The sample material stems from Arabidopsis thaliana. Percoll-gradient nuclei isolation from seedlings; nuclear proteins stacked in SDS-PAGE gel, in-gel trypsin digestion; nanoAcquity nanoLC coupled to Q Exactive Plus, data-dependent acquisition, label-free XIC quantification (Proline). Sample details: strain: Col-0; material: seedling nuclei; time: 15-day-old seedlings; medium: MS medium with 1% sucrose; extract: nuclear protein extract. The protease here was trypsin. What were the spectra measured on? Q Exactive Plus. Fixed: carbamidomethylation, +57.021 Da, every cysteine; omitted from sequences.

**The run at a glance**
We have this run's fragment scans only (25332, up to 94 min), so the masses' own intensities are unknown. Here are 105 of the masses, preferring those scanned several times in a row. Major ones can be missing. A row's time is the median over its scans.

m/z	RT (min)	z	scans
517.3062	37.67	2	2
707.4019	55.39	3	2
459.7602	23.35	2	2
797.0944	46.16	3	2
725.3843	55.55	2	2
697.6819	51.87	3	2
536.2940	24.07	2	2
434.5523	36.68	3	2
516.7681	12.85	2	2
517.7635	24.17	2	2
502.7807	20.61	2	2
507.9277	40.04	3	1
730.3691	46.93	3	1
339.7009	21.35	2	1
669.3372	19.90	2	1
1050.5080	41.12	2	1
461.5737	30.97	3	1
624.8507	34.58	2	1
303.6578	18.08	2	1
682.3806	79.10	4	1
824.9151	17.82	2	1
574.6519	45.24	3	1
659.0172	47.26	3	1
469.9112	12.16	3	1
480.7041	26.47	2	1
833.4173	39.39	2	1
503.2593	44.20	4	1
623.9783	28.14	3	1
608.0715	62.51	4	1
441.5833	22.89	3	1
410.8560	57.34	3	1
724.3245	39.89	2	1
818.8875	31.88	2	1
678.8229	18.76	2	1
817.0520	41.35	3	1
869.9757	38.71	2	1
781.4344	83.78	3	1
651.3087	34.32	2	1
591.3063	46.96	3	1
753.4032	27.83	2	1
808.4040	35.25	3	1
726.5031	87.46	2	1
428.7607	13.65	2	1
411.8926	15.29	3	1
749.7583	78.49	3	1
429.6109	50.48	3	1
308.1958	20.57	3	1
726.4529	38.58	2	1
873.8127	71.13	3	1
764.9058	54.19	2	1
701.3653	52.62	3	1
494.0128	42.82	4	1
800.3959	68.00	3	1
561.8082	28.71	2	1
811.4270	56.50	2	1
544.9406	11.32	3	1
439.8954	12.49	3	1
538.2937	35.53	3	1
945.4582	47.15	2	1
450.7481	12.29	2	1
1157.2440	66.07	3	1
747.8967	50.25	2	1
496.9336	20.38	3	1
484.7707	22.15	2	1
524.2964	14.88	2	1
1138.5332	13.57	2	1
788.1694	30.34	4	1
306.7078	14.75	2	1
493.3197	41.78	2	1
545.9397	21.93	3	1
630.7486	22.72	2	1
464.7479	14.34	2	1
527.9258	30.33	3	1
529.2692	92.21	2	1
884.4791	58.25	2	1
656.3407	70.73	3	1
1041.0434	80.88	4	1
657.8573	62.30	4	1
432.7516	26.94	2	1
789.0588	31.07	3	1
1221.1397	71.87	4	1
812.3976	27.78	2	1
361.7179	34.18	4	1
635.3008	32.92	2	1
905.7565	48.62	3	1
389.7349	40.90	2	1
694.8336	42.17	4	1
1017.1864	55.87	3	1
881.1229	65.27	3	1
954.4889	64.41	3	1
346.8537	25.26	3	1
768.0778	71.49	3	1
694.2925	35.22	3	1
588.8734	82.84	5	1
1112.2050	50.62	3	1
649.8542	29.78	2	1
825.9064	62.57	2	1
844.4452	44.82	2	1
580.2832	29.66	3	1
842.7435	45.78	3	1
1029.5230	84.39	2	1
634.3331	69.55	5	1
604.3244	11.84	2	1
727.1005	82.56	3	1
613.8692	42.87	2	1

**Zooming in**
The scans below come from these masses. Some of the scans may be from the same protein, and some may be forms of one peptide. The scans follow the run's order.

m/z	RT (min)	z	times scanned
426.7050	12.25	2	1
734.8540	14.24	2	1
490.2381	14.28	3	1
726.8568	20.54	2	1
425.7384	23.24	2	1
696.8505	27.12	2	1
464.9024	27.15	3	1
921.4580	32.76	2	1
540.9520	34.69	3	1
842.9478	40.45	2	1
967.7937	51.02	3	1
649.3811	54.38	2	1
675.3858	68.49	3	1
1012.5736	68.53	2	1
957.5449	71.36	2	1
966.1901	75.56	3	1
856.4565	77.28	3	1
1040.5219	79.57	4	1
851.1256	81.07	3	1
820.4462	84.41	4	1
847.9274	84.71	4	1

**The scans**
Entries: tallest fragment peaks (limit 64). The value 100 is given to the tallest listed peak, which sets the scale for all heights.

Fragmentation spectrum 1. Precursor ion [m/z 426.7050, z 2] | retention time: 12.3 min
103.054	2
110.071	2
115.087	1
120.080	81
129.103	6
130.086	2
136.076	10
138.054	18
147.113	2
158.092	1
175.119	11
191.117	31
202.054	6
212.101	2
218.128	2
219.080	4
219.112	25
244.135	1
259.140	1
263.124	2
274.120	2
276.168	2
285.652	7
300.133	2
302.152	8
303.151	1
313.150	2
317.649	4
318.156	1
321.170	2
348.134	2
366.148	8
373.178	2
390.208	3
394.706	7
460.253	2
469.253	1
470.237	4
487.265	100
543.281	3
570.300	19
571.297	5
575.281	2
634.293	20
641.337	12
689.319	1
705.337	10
Explained peaks: 487.265 y(4)+ | 120.080 imm. F | 191.117 a(2)+ | 219.112 b(2)+ | 634.293 y(5)+ | 570.300 y(5)-CH4SO+ | 641.337 y(6)-CH4SO+ | 175.119 y(1)+ | 705.337 y(6)+ | 302.152 b(3)-CH4SO+ | 366.148 b(3)+ | 285.652 y(5)-CH4SO++ | 394.706 precursor-CH4SO++ | 470.237 y(4)-NH3+ | 219.080 int. AM[+15.9949] | 317.649 y(5)++ | 390.208 y(3)+ | 276.168 y(2)+ | 373.178 y(3)-NH3+ | 348.134 b(3)-H2O+ | 313.150 int. PNT | 469.253 y(4)-H2O+ | 244.135 y(4)++ | 259.140 y(2)-NH3+ | 158.092 y(1)-NH3+
Match: FAM[+15.9949]PNTR, probability 99%

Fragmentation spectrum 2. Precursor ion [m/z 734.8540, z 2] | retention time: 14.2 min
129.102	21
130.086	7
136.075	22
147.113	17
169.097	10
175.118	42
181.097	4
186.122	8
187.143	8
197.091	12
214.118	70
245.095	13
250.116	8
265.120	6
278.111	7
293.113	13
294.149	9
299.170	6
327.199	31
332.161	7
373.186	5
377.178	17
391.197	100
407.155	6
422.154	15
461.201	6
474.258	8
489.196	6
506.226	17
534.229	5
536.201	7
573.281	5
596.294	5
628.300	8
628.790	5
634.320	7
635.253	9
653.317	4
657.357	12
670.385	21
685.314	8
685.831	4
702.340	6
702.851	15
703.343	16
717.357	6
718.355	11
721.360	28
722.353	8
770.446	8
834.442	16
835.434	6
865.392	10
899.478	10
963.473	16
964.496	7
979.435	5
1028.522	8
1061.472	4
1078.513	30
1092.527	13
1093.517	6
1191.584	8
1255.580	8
Explained peaks: 391.197 y(3)+ | 214.118 b(2)+ | 1078.513 b(9)+ | 721.360 y(6)+ | 136.075 imm. Y | 129.102 y(1)-H2O+ | 506.226 b(4)+ | 147.113 y(1)+ | 377.178 b(3)+ | 963.473 b(8)+ | 834.442 y(7)+ | 703.343 y(6)-H2O+ | 702.851 precursor-CH4SO++ | 422.154 int. YEE | 293.113 int. YE | 245.095 int. PM[+15.9949] | 1092.527 y(9)+ | 197.091 b(2)-NH3+ | 657.357 y(6)-CH4SO+ | 294.149 y(2)+ | 628.300 y(10)++ | 770.446 y(7)-CH4SO+ | 1255.580 y(10)+ | 186.122 a(2)+ | 1028.522 y(9)-CH4SO+ | 685.314 y(11)++ | 1191.584 y(10)-CH4SO+ | 130.086 y(1)-NH3+ | 634.320 y(5)+ | 536.201 int. NYEE | 278.111 int. NY | 407.155 int. NYE | 265.120 int. YE-CO | 489.196 b(4)-NH3+ | 653.317 y(11)-CH4SO++ | 1061.472 b(9)-NH3+
Match: VNYEEISKDPM[+15.9949]K, probability 99%

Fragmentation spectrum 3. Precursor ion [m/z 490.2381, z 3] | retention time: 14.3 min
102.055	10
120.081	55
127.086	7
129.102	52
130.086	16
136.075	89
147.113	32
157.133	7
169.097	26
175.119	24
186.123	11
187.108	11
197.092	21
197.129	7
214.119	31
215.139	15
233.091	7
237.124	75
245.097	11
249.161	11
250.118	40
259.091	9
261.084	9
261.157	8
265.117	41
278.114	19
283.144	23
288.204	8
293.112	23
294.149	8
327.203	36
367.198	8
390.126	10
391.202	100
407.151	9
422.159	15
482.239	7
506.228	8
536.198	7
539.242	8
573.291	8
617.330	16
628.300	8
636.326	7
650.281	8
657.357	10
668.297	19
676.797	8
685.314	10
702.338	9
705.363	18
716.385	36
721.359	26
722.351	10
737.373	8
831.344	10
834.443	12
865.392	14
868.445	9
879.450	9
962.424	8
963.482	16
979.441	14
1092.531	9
The same neutral mass as scan 2, in a different charge state and at about the same time. Recurring here: scan 2's y(1)+, y(2)+, y(3)+, y(6)+, y(7)+, y(9)+, y(10)++ and y(11)++.
Explained peaks: 391.202 y(3)+ | 136.075 imm. Y | 129.102 y(1)-H2O+ | 327.203 y(3)-CH4SO+ | 147.113 y(1)+ | 214.119 b(2)+ | 721.359 y(6)+ | 197.092 b(2)-NH3+ | 130.086 y(1)-NH3+ | 963.482 b(8)+ | 422.159 int. YEE | 834.443 y(7)+ | 186.123 a(2)+ | 102.055 imm. E | 657.357 y(6)-CH4SO+ | 685.314 y(11)++ | 1092.531 y(9)+ | 506.228 b(4)+ | 294.149 y(2)+ | 628.300 y(10)++ | 536.198 int. NYEE | 482.239 b(8)++
Match: VNYEEISKDPM[+15.9949]K, probability 99%

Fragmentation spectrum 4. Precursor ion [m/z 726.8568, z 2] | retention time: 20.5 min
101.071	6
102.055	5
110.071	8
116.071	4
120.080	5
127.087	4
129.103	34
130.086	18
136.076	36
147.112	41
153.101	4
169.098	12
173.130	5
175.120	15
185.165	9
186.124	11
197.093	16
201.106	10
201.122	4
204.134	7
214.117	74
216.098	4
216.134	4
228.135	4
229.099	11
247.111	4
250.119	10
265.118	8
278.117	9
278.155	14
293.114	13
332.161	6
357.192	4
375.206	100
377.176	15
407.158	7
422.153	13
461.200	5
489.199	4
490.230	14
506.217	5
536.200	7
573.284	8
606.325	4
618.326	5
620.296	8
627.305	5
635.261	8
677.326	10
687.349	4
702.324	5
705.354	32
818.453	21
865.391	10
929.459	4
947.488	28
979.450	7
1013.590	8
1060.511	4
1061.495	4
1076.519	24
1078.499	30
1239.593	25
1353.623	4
Relative to scan 3, the neutral mass is about 15.99 Da lighter. Shared peaks include that scan's b(2)+, b(4)+ and y(1)+. Moved by the same mass: that scan's y(2)+ to 278.155, y(3)+ to 375.206, y(6)+ to 705.354, y(7)+ to 818.453, y(9)+ to 1076.519.
Explained peaks: 375.206 y(3)+ | 214.117 b(2)+ | 147.112 y(1)+ | 136.076 imm. Y | 129.103 y(1)-H2O+ | 705.354 y(6)+ | 1078.499 b(9)+ | 947.488 y(8)+ | 1239.593 y(10)+ | 1076.519 y(9)+ | 818.453 y(7)+ | 130.086 y(1)-NH3+ | 197.093 b(2)-NH3+ | 377.176 b(3)+ | 278.155 y(2)+ | 490.230 y(4)+ | 422.153 int. YEE | 293.114 int. YE | 186.124 a(2)+ | 229.099 int. PM | 677.326 y(11)++ | 201.106 int. PM-CO | 265.118 int. YE-CO | 635.261 b(5)+ | 620.296 y(10)++ | 506.217 b(4)+ | 102.055 imm. E | 618.326 y(5)+ | 929.459 y(8)-H2O+ | 489.199 b(4)-NH3+ | 201.122 int. IS | 1353.623 y(11)+ | 1061.495 b(9)-NH3+ | 357.192 y(3)-H2O+ | 687.349 y(6)-H2O+ | 1060.511 b(9)-H2O+ | 216.134 int. SK
Match: VNYEEISKDPMK, probability 99%

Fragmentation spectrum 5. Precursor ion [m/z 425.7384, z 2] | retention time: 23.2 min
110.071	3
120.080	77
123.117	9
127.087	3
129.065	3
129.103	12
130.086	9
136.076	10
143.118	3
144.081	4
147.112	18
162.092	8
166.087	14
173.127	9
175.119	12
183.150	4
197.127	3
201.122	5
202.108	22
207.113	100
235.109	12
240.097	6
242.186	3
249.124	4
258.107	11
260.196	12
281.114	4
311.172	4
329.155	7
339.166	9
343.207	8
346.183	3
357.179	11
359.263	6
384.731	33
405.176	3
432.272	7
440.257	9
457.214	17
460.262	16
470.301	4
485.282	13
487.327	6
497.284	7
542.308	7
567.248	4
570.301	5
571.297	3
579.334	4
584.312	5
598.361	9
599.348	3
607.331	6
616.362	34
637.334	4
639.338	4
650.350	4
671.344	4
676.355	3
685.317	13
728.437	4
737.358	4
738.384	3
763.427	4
Explained peaks: 207.113 a(2)+ | 120.080 imm. F | 616.362 y(5)+ | 147.112 y(1)+ | 260.196 y(2)+ | 235.109 b(2)+ | 129.103 y(1)-H2O+ | 258.107 int. EQ | 130.086 y(1)-NH3+ | 598.361 y(5)-H2O+ | 359.263 y(3)+ | 487.327 y(4)+ | 240.097 int. EQ-H2O | 763.427 y(6)+ | 470.301 y(4)-NH3+ | 405.176 int. FEQ | 242.186 y(2)-H2O+
Match: SFEQVLK, probability 99%

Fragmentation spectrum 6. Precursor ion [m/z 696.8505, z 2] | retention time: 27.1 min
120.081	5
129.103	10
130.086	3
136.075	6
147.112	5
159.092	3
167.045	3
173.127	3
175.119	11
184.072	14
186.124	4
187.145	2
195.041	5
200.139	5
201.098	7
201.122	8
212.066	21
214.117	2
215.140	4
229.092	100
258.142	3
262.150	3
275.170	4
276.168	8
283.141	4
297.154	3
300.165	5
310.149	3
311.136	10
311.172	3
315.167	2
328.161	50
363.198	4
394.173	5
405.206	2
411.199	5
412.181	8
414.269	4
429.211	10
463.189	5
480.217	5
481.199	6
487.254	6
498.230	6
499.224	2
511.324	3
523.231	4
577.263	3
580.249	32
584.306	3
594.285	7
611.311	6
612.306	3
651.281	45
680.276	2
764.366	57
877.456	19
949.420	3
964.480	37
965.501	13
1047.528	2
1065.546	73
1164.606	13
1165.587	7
Explained peaks: 229.092 b(2)+ | 1065.546 y(10)+ | 764.366 y(7)+ | 328.161 b(3)+ | 651.281 y(6)+ | 964.480 y(9)+ | 580.249 y(5)+ | 212.066 b(2)-NH3+ | 877.456 y(8)+ | 1164.606 y(11)+ | 175.119 y(1)+ | 311.136 b(3)-NH3+ | 429.211 b(4)+ | 201.122 int. VT | 412.181 b(4)-NH3+ | 201.098 a(2)+ | 611.311 b(6)-H2O+ | 498.230 b(5)-H2O+ | 411.199 b(4)-H2O+ | 300.165 a(3)+ | 186.124 int. NV-CO | 363.198 y(3)+ | 523.231 y(4)+ | 310.149 b(3)-H2O+ | 262.150 y(2)+ | 173.127 int. VT-CO | 612.306 b(6)-NH3+ | 297.154 int. NVT-H2O | 499.224 b(5)-NH3+ | 1047.528 y(10)-H2O+ | 214.117 int. NV | 315.167 int. NVT
Match: NNVTSIIAGCTSR, probability 99%

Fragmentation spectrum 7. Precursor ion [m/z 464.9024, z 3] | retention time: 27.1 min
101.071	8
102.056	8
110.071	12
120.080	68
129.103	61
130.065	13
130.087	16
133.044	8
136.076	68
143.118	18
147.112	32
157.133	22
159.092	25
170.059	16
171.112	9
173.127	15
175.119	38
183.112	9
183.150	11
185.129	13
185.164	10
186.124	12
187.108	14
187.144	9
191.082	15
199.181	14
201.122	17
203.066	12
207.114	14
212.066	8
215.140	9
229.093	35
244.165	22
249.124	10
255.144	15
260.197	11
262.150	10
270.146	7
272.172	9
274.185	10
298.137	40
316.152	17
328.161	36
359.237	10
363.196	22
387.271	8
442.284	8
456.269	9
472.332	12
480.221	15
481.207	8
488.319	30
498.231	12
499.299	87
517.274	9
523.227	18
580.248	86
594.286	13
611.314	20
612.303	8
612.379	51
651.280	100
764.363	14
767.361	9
The same neutral mass as scan 6, at another charge and at about the same time. Shared peaks include scan 6's b(3)+, y(1)+, y(2)+, y(3)+, y(4)+, y(5)+, y(6)+ and y(7)+.
Explained peaks: 651.280 y(6)+ | 580.248 y(5)+ | 175.119 y(1)+ | 328.161 b(3)+ | 229.093 b(2)+ | 363.196 y(3)+ | 611.314 b(6)-H2O+ | 523.227 y(4)+ | 764.363 y(7)+ | 498.231 b(5)-H2O+ | 262.150 y(2)+ | 212.066 b(2)-NH3+ | 133.044 imm. C(cam) | 612.303 b(6)-NH3+
Match: NNVTSIIAGCTSR, probability 99%

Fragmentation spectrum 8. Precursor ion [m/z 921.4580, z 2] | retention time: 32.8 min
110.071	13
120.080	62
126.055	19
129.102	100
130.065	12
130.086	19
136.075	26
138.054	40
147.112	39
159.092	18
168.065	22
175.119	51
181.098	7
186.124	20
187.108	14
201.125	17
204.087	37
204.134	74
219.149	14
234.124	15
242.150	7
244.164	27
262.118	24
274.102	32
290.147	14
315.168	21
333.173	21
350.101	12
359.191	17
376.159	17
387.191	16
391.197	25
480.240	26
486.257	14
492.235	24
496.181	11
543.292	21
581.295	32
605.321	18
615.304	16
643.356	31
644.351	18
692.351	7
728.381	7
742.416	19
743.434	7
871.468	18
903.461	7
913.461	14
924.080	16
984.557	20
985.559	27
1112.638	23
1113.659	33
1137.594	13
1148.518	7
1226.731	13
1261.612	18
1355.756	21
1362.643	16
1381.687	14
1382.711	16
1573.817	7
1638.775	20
Explained peaks: 129.102 y(1)-H2O+ | 204.134 y(2)+ | 120.080 imm. F | 147.112 y(1)+ | 581.295 y(5)+ | 480.240 y(4)+ | 262.118 b(2)+ | 333.173 y(3)+ | 315.168 y(3)-H2O+ | 1638.775 b(14)+ | 186.124 y(2)-H2O+ | 130.086 y(1)-NH3+ | 1261.612 b(11)+ | 376.159 b(3)+ | 1362.643 b(12)+ | 234.124 a(2)+ | 187.108 y(2)-NH3+ | 1137.594 y(10)+ | 1148.518 b(10)+
Match: NFNITDRGETITFEGK, probability 99%

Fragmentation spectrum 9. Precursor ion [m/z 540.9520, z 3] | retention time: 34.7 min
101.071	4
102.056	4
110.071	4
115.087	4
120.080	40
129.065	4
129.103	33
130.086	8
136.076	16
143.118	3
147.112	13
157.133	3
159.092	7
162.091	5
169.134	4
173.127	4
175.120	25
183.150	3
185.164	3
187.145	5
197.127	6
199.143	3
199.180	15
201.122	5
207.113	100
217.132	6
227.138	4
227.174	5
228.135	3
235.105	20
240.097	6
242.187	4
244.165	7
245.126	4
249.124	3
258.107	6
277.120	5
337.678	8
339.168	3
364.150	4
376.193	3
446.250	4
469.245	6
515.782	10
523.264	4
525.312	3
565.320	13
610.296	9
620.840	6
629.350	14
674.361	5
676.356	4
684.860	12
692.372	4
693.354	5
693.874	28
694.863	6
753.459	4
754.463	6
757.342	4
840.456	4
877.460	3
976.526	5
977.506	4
Explained peaks: 207.113 a(2)+ | 120.080 imm. F | 693.874 y(11)++ | 175.120 y(1)+ | 235.105 b(2)+ | 629.350 y(10)++ | 565.320 y(9)++ | 684.860 y(11)-H2O++ | 515.782 y(8)++ | 337.678 y(5)++ | 620.840 y(10)-NH3++ | 240.097 int. EQ-H2O | 258.107 int. EQ | 674.361 y(5)+ | 277.120 int. FE | 364.150 b(3)+ | 102.056 imm. E | 242.187 int. LK | 101.071 imm. Q | 446.250 y(3)+ | 228.135 int. QV | 249.124 int. FE-CO
Match: SFEQVLKDIDRDR, probability 99%

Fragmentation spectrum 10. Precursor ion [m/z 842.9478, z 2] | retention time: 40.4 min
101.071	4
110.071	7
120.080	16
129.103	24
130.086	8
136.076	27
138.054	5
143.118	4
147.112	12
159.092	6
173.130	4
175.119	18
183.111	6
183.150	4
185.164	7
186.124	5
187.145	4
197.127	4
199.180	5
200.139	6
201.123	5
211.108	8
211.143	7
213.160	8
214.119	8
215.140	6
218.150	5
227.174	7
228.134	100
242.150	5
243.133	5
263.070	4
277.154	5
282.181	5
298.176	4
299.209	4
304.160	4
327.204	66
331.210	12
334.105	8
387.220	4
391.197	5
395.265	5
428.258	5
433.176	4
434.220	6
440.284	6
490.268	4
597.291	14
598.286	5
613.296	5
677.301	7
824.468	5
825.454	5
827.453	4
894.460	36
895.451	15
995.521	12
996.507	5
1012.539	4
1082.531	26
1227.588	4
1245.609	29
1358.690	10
Explained peaks: 228.134 b(2)+ | 327.204 b(3)+ | 894.460 y(8)+ | 1245.609 y(11)+ | 136.076 imm. Y | 1082.531 y(10)+ | 129.103 y(1)-H2O+ | 597.291 y(5)+ | 147.112 y(1)+ | 995.521 y(9)+ | 1358.690 y(12)+ | 213.160 int. VL | 214.119 int. NV | 211.108 b(2)-NH3+ | 130.086 y(1)-NH3+ | 185.164 int. VL-CO | 434.220 y(4)+ | 200.139 a(2)+ | 440.284 b(4)+ | 186.124 int. NV-CO | 201.123 y(2)-NH3+ | 218.150 y(2)+ | 277.154 int. LY | 1227.588 y(11)-H2O+ | 490.268 int. NVLY | 298.176 int. PSI | 299.209 a(3)+
Match: LNVLYSTPSIYTDAK, probability 99%

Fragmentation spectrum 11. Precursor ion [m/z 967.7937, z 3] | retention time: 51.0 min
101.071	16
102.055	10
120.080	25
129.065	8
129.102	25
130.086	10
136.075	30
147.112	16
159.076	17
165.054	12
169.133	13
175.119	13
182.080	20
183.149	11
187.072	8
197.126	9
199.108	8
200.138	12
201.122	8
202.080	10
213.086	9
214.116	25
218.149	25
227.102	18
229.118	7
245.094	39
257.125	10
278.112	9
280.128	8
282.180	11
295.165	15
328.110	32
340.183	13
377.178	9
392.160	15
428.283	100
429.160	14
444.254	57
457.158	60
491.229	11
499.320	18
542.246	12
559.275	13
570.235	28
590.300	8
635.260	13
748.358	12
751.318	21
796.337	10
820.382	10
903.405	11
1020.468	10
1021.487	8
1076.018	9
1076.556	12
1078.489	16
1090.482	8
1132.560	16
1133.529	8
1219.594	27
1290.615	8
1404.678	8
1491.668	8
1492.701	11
Compared with scan 2, this peptide measures about 1432.67 Da heavier. Recurring here: scan 2's b(2)+, b(3)+ and b(9)+.
Explained peaks: 136.075 imm. Y | 214.116 b(2)+ | 120.080 imm. F | 751.318 y(6)+ | 182.080 y(1)+ | 1078.489 b(9)+ | 295.165 y(2)+ | 635.260 b(5)+ | 748.358 b(6)+ | 102.055 imm. E | 377.178 b(3)+ | 1076.018 b(18)++ | 1090.482 y(9)+
Match: VNYEEISKDPM[+15.9949]KFLTPEIPDDEIY, probability 90%

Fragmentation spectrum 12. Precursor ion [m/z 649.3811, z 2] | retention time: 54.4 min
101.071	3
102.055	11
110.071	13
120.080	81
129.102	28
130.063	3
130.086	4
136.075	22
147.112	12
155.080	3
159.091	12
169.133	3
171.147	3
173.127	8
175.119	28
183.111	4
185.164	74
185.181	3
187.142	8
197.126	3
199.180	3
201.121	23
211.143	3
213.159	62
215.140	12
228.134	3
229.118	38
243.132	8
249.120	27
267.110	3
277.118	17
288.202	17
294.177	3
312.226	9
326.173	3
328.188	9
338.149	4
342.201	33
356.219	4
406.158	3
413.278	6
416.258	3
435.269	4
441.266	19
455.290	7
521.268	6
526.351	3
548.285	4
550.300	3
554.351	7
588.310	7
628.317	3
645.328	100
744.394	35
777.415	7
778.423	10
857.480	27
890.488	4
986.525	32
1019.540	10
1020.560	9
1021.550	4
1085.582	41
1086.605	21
Explained peaks: 645.328 y(5)+ | 185.164 a(2)+ | 213.159 b(2)+ | 1085.582 y(9)+ | 229.118 int. VE | 744.394 y(6)+ | 342.201 int. VEL | 986.525 y(8)+ | 175.119 y(1)+ | 857.480 y(7)+ | 201.121 int. VE-CO | 441.266 b(4)+ | 288.202 y(2)+ | 102.055 imm. E | 312.226 b(3)+ | 243.132 int. EL | 554.351 b(5)+ | 548.285 y(4)+ | 526.351 a(5)+ | 169.133 int. VP-CO | 197.126 int. VP | 628.317 y(5)-NH3+
Match: LVVELVPMEIR, probability 99%
Probably co-isolated: FEELNIDLFR (2+, m/z 648.33): 277.118 b(2)+ | 406.158 b(3)+ | 435.269 y(3)+ | 777.415 y(6)+ | 1019.540 y(8)+

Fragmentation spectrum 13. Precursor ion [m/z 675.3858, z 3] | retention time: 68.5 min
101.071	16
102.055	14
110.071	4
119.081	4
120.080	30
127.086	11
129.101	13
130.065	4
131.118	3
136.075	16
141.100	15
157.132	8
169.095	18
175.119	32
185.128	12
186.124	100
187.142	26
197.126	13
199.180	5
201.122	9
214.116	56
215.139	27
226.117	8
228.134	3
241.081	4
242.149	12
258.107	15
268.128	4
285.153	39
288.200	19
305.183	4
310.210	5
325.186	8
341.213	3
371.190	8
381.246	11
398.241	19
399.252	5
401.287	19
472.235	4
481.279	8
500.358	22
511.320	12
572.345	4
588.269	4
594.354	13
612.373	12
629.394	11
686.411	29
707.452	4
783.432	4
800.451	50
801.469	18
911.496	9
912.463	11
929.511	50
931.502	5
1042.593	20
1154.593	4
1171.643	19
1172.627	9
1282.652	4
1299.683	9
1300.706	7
Explained peaks: 186.124 a(2)+ | 214.116 b(2)+ | 800.451 y(7)+ | 929.511 y(8)+ | 285.153 b(3)+ | 175.119 y(1)+ | 686.411 y(6)+ | 215.139 int. LT | 187.142 int. LT-CO | 500.358 y(4)+ | 1042.593 y(9)+ | 288.200 y(2)+ | 398.241 b(4)+ | 401.287 y(3)+ | 1171.643 y(10)+ | 101.071 imm. Q | 258.107 int. QE | 102.055 imm. E | 594.354 b(6)-H2O+ | 197.126 int. LT-H2O | 612.373 b(6)+ | 185.128 int. AL | 242.149 int. LQ | 511.320 b(5)+ | 912.463 y(8)-NH3+ | 629.394 y(5)+ | 911.496 y(8)-H2O+ | 1299.683 y(11)+ | 157.132 int. AL-CO | 371.190 int. LQE | 783.432 y(7)-NH3+ | 268.128 b(3)-NH3+ | 1154.593 y(10)-NH3+ | 1282.652 y(11)-NH3+ | 707.452 b(7)-H2O+
Match: NVALLTLQELENGEVLLR, probability 99%

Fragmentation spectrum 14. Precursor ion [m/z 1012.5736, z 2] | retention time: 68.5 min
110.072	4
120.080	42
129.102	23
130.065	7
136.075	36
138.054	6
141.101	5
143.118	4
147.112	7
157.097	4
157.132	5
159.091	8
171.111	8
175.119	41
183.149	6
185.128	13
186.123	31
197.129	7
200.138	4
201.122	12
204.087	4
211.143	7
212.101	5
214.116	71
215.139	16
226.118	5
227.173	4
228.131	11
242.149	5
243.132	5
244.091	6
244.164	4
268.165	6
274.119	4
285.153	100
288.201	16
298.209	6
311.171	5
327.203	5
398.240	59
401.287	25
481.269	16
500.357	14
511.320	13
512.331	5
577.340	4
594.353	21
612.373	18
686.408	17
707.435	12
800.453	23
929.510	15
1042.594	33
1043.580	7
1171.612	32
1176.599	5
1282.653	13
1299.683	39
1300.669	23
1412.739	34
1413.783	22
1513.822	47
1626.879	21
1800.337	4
The same neutral mass as scan 13, at another charge and at about the same time. The peaks in common include scan 13's y(2)+, y(3)+, y(4)+, y(6)+, y(7)+, y(8)+, y(9)+ and y(11)+.
Explained peaks: 285.153 b(3)+ | 214.116 b(2)+ | 398.240 b(4)+ | 1513.822 y(13)+ | 175.119 y(1)+ | 1299.683 y(11)+ | 1412.739 y(12)+ | 1042.594 y(9)+ | 1171.612 y(10)+ | 186.123 a(2)+ | 401.287 y(3)+ | 800.453 y(7)+ | 594.353 b(6)-H2O+ | 1626.879 y(14)+ | 612.373 b(6)+ | 686.408 y(6)+ | 288.201 y(2)+ | 215.139 int. LT | 929.510 y(8)+ | 500.357 y(4)+ | 1282.653 y(11)-NH3+ | 511.320 b(5)+ | 185.128 int. AL | 707.435 b(7)-H2O+ | 171.111 int. VA | 197.129 int. LT-H2O | 244.091 int. EN | 298.209 int. ALL | 157.132 int. AL-CO | 242.149 int. LQ | 243.132 int. EL | 227.173 int. LL | 143.118 int. VA-CO
Match: NVALLTLQELENGEVLLR, probability 99%

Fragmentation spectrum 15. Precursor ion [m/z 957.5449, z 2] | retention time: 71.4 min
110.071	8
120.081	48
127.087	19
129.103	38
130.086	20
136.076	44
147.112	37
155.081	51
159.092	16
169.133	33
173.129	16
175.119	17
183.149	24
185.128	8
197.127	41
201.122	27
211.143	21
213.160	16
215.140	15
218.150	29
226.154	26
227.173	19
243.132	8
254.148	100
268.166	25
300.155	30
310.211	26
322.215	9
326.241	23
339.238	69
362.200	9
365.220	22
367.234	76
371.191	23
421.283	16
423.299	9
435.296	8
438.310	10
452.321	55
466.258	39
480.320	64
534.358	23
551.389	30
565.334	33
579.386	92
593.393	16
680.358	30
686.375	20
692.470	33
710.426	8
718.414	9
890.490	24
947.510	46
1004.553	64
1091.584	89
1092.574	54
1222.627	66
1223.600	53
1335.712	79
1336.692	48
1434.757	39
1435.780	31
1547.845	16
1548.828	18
Explained peaks: 254.148 b(3)+ | 579.386 b(6)+ | 1091.584 y(11)+ | 1335.712 y(13)+ | 367.234 b(4)+ | 339.238 a(4)+ | 1222.627 y(12)+ | 480.320 b(5)+ | 1004.553 y(10)+ | 452.321 a(5)+ | 155.081 b(2)+ | 120.081 imm. F | 947.510 y(9)+ | 197.127 int. PV | 1434.757 y(14)+ | 466.258 y(4)+ | 129.103 y(1)-H2O+ | 147.112 y(1)+ | 692.470 b(7)+ | 565.334 y(5)+ | 169.133 int. PV-CO | 551.389 a(6)+ | 680.358 y(6)+ | 218.150 y(2)+ | 201.122 y(2)-NH3+ | 310.211 int. PVI | 226.154 a(3)+ | 268.166 int. GPI | 183.149 int. PI-CO | 890.490 y(8)+ | 326.241 int. VIL | 365.220 y(3)+ | 211.143 int. PI | 130.086 y(1)-NH3+ | 127.087 a(2)+ | 227.173 int. IL | 213.160 int. VI | 1547.845 y(15)+ | 423.299 int. PVIL
Match: GPVILVLMSGGPIDVTFAK, probability 99%

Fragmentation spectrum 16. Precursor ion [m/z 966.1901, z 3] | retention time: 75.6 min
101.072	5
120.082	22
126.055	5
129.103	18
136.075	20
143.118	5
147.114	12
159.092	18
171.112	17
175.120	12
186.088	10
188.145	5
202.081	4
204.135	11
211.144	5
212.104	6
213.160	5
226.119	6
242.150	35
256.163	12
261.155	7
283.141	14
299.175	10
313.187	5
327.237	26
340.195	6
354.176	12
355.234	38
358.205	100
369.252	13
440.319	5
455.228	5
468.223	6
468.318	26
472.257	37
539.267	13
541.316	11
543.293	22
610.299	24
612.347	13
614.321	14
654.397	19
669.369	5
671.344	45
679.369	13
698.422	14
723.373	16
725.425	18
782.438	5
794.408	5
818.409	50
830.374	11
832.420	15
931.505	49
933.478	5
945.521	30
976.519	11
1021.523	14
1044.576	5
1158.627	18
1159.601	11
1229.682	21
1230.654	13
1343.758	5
Explained peaks: 358.205 y(4)+ | 818.409 y(9)+ | 931.505 y(10)+ | 671.344 y(8)+ | 355.234 b(4)+ | 472.257 y(5)+ | 242.150 b(3)+ | 945.521 b(9)+ | 468.318 b(5)+ | 327.237 a(4)+ | 120.082 imm. F | 543.293 y(6)+ | 1229.682 y(13)+ | 136.075 imm. Y | 654.397 b(6)+ | 725.425 b(7)+ | 159.092 imm. W | 1158.627 y(12)+ | 129.103 y(1)-H2O+ | 171.112 b(2)+ | 283.141 int. PGQ | 614.321 y(7)+ | 369.252 int. AAII | 256.163 int. AAI | 147.114 y(1)+ | 354.176 int. PGQA | 976.519 y(22)++ | 204.135 y(2)+ | 186.088 int. GQ | 261.155 y(3)+ | 468.223 int. PGQAGG | 212.104 int. NP | 340.195 y(4)-H2O+ | 101.072 imm. Q | 313.187 int. GAAI | 455.228 y(5)-NH3+ | 143.118 a(2)+ | 440.319 a(5)+ | 1044.576 y(11)+
Match: VAAIIWAGYPGQAGGAAIANIIFGAANPGGK, probability 99%

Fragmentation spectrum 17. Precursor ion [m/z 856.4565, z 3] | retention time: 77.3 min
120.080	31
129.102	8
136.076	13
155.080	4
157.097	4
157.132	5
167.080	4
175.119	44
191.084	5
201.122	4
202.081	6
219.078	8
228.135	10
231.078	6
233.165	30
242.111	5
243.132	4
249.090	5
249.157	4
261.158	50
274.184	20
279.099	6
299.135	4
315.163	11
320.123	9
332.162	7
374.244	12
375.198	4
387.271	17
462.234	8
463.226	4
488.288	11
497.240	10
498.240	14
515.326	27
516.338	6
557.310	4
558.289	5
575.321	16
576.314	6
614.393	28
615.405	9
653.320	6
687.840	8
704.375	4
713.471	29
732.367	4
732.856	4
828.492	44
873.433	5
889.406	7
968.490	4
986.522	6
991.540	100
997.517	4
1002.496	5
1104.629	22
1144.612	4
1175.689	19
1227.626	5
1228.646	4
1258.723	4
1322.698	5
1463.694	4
Explained peaks: 991.540 y(8)+ | 261.158 b(2)+ | 175.119 y(1)+ | 828.492 y(7)+ | 120.080 imm. F | 233.165 a(2)+ | 713.471 y(6)+ | 614.393 y(5)+ | 515.326 y(4)+ | 1104.629 y(9)+ | 274.184 y(2)+ | 1175.689 y(10)+ | 387.271 y(3)+ | 575.321 b(5)+ | 136.076 imm. Y | 374.244 b(3)+ | 488.288 b(4)+ | 315.163 int. INS | 228.135 int. IN | 320.123 int. ATM[+15.9949] | 462.234 int. FINS | 219.078 int. M[+15.9949]A | 332.162 int. M[+15.9949]AI | 231.078 int. TM[+15.9949]-H2O | 202.081 int. NS | 986.522 b(10)+ | 242.111 int. SPG | 558.289 b(5)-NH3+ | 249.090 int. TM[+15.9949] | 873.433 b(9)+ | 191.084 int. M[+15.9949]A-CO | 1227.626 y(23)++ | 1322.698 y(11)+ | 299.135 int. NSP | 1144.612 b(12)+ | 557.310 b(5)-H2O+ | 155.080 int. PG | 201.122 int. SL | 1463.694 b(15)+ | 375.198 int. FIN
Match: LFINSPGGSLSATM[+15.9949]AIYDVVQLVR, probability 99%

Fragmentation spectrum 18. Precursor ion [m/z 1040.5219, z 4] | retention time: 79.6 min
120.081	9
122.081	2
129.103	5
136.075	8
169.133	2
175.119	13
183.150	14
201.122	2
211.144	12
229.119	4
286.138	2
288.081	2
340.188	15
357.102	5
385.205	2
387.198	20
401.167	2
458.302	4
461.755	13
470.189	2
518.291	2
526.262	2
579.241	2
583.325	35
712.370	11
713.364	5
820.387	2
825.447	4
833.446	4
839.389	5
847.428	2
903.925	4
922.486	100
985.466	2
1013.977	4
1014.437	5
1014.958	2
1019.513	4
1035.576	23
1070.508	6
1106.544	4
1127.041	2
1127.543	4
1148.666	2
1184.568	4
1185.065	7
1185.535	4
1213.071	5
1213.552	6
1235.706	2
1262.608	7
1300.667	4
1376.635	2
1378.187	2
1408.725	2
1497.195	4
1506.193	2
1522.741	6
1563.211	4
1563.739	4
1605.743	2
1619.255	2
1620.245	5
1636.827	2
Explained peaks: 922.486 y(8)+ | 583.325 y(5)+ | 1035.576 y(9)+ | 387.198 y(3)+ | 340.188 int. PIE | 183.150 int. PI-CO | 461.755 y(8)++ | 175.119 y(1)+ | 211.144 int. PI | 712.370 y(6)+ | 136.075 imm. Y | 1185.065 b(20)++ 13C | 1262.608 b(22)++ | 1070.508 b(18)++ | 839.389 b(14)++ | 1213.071 b(21)++ | 229.119 b(2)+ | 1127.543 b(19)++ 13C | 1184.568 b(20)++ | 1013.977 b(17)++ | 825.447 y(7)+ | 1497.195 b(27)-H2O++ | 903.925 b(15)++ | 401.167 int. IDGD | 1148.666 y(10)+ | 1506.193 b(27)++ | 518.291 y(9)++ | 1376.635 b(24)++ | 985.466 b(16)++ | 201.122 a(2)+ | 288.081 int. DGD | 1235.706 y(11)+ | 1619.255 b(29)++ | 286.138 int. IDG | 1127.041 b(19)++
Match: DIDRDRYM[+15.9949]SPIEAVEYGLIDGVIDGDSIIPLEPVPDR, probability 99%

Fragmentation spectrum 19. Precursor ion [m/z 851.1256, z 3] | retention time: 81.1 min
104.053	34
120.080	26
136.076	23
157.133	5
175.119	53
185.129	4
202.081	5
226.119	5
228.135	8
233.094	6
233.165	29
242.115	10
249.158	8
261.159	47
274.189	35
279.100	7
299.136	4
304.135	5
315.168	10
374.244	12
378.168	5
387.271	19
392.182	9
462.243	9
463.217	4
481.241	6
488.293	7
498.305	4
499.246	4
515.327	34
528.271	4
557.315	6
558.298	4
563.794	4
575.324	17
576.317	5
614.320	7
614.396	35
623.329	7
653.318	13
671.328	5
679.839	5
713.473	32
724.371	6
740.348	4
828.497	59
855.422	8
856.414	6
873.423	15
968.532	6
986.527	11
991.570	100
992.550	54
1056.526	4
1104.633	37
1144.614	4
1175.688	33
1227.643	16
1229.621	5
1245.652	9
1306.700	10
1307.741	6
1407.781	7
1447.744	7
Against scan 17, the neutral mass is about 15.99 Da lighter. Recurring here: scan 17's y(2)+, y(3)+, y(4)+, y(5)+, y(6)+, y(7)+, y(9)+ and y(10)+. Shifted by that mass: scan 17's y(11)+ to 1306.700.
Explained peaks: 991.570 y(8)+ | 828.497 y(7)+ | 175.119 y(1)+ | 261.159 b(2)+ | 1104.633 y(9)+ | 274.189 y(2)+ | 614.396 y(5)+ | 515.327 y(4)+ | 104.053 imm. M | 1175.688 y(10)+ | 713.473 y(6)+ | 233.165 a(2)+ | 120.080 imm. F | 136.076 imm. Y | 387.271 y(3)+ | 575.324 b(5)+ | 1227.643 b(13)-H2O+ | 374.244 b(3)+ | 986.527 b(10)+ | 1306.700 y(11)+ | 315.168 int. INS | 242.115 int. SPG | 1245.652 b(13)+ | 392.182 int. IYD | 228.135 int. IN | 855.422 b(9)-H2O+ | 488.293 b(4)+ | 1447.744 b(15)+ | 279.100 int. YD | 1407.781 y(12)+ | 968.532 b(10)-H2O+ | 856.414 b(9)-NH3+ | 557.315 b(5)-H2O+ | 202.081 int. NS | 157.133 int. AI-CO | 378.168 int. YDV | 304.135 int. ATM | 1144.614 b(12)+ | 558.298 b(5)-NH3+ | 463.217 int. AIYD | 299.136 int. NSP | 1056.526 b(11)-NH3+ | 185.129 int. AI | 498.305 y(4)-NH3+
Match: LFINSPGGSLSATMAIYDVVQLVR, probability 99%

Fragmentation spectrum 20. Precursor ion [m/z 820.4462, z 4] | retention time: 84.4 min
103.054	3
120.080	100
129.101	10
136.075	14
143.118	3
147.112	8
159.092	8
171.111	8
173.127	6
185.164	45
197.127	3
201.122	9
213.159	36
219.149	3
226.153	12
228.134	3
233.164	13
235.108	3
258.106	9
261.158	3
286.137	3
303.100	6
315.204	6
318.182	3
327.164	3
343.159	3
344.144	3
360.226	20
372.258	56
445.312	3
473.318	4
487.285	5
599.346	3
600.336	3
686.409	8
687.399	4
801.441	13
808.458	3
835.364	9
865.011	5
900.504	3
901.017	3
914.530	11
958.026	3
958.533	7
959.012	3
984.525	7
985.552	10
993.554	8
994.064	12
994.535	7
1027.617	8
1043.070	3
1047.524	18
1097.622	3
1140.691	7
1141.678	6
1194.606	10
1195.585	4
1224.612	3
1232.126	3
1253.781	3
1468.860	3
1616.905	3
Explained peaks: 120.080 imm. F | 372.258 y(3)+ | 185.164 a(2)+ | 213.159 b(2)+ | 360.226 b(3)+ | 1047.524 b(10)+ | 233.164 int. FL-CO | 801.441 y(7)+ | 994.064 y(18)++ 13C | 226.153 int. PK | 914.530 y(8)+ | 129.101 y(1)-H2O+ | 1194.606 b(11)+ | 258.106 int. ADA | 201.122 int. SI | 1027.617 y(9)+ | 686.409 y(6)+ | 147.112 y(1)+ | 171.111 int. LG | 993.554 y(18)++ | 984.525 y(18)-H2O++ | 1140.691 y(10)+ | 173.127 int. SI-CO | 865.011 y(15)++ | 487.285 y(4)+ | 473.318 b(4)+ | 261.158 int. FL | 1468.860 y(13)+ | 900.504 y(16)++ | 599.346 b(6)-H2O+ | 344.144 int. IDD | 318.182 int. FLG | 143.118 int. LG-CO | 808.458 y(14)++ | 445.312 a(4)+ | 286.137 int. VAD | 1253.781 y(11)+ | 958.026 y(17)++ | 1043.070 y(19)++
Match: IVFLGSSIDDFVADAIM[+15.9949]SQLLLLDAKDPKK, probability 99%

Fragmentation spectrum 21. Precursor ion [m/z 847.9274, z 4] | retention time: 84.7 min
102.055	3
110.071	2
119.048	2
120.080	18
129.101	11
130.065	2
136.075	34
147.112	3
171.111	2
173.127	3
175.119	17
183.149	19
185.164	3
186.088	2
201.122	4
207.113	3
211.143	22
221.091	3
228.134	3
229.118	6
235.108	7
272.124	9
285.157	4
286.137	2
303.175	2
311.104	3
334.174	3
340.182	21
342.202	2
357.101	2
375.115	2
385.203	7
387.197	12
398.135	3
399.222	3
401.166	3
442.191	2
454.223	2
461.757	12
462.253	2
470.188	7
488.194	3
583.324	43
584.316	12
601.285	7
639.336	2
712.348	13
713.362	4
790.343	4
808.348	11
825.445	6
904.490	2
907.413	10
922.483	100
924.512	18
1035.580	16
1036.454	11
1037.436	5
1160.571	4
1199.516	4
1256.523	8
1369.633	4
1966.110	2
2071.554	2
Compared with scan 18, this peptide measures about 770.38 Da lighter. Recurring here: that scan's y(1)+, y(3)+, y(5)+, y(7)+, y(8)+, y(8)++ and y(9)+.
Explained peaks: 922.483 y(8)+ | 583.324 y(5)+ | 136.075 imm. Y | 211.143 int. PI | 340.182 int. PIE | 183.149 int. PI-CO | 175.119 y(1)+ | 1035.580 y(9)+ | 712.348 y(6)+ | 387.197 y(3)+ | 461.757 y(8)++ | 808.348 b(7)+ | 1036.454 b(9)+ | 907.413 b(8)+ | 272.124 int. DGV | 1256.523 b(11)+ | 385.203 int. IDGV | 825.445 y(7)+ | 229.118 int. VE | 201.122 int. SI | 1369.633 b(12)+ | 790.343 b(7)-H2O+ | 1199.516 b(10)+ | 102.055 imm. E | 311.104 b(2)+ | 334.174 int. YGL | 398.135 b(3)+ | 173.127 int. SI-CO | 401.166 int. IDGD | 221.091 int. YG | 399.222 int. GLID | 171.111 int. AV | 375.115 int. DGDS | 286.137 int. IDG | 342.202 int. LID | 904.490 y(8)-H2O+
Match: YM[+15.9949]SPIEAVEYGLIDGVIDGDSIIPLEPVPDR, probability 90%

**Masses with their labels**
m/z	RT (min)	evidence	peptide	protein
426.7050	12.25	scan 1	FAM[+15.9949]PNTR	CLPP4
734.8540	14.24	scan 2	VNYEEISKDPM[+15.9949]K	CLPP4
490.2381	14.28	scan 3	VNYEEISKDPM[+15.9949]K	CLPP4
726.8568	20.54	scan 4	VNYEEISKDPMK	CLPP4
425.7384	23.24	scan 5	SFEQVLK	CLPP4
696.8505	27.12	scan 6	NNVTSIIAGCTSR	CLPP4
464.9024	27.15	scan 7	NNVTSIIAGCTSR	CLPP4
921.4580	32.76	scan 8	NFNITDRGETITFEGK	alpha-mannosidase (A0A7G2EPI2)
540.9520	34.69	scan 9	SFEQVLKDIDRDR	CLPP4
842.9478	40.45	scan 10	LNVLYSTPSIYTDAK	alpha-mannosidase (A0A7G2EPI2)
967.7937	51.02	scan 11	VNYEEISKDPM[+15.9949]KFLTPEIPDDEIY	CLPP4
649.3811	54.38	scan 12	LVVELVPMEIR	alpha-mannosidase (A0A7G2EPI2)
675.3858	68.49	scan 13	NVALLTLQELENGEVLLR	alpha-mannosidase (A0A7G2EPI2)
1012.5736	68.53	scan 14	NVALLTLQELENGEVLLR	alpha-mannosidase (A0A7G2EPI2)
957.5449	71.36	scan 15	GPVILVLMSGGPIDVTFAK	BXL1
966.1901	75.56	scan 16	VAAIIWAGYPGQAGGAAIANIIFGAANPGGK	BXL1
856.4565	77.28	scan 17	LFINSPGGSLSATM[+15.9949]AIYDVVQLVR	CLPP4
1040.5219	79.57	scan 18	DIDRDRYM[+15.9949]SPIEAVEYGLIDGVIDGDSIIPLEPVPDR	CLPP4
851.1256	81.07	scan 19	LFINSPGGSLSATMAIYDVVQLVR	CLPP4
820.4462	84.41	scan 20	IVFLGSSIDDFVADAIM[+15.9949]SQLLLLDAKDPKK	CLPP4
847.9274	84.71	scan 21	YM[+15.9949]SPIEAVEYGLIDGVIDGDSIIPLEPVPDR	CLPP4

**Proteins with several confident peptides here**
- Scans 1, 2, 3, 4, 5, 6, 7, 9, 11, 17, 18, 19, 20 and 21: 10 peptides of ATP-dependent Clp protease proteolytic subunit 4, chloroplastic (CLPP4, Q94B60). These scans cover residues 89-118, 122-145, 173-179, 208-264 and 269-292 of its 292 residues.
- Scans 8, 10, 12, 13 and 14: 4 peptides of alpha-mannosidase (AT9943_LOCUS12136, A0A7G2EPI2). These scans cover residues 142-157, 643-657, 1220-1237 and 1325-1335 of its 1357 residues.
- Scans 15 and 16: 2 peptides of Beta-D-xylosidase 1 (BXL1, Q9FGY1). These scans cover residues 526-544 and 549-579 of its 774 residues.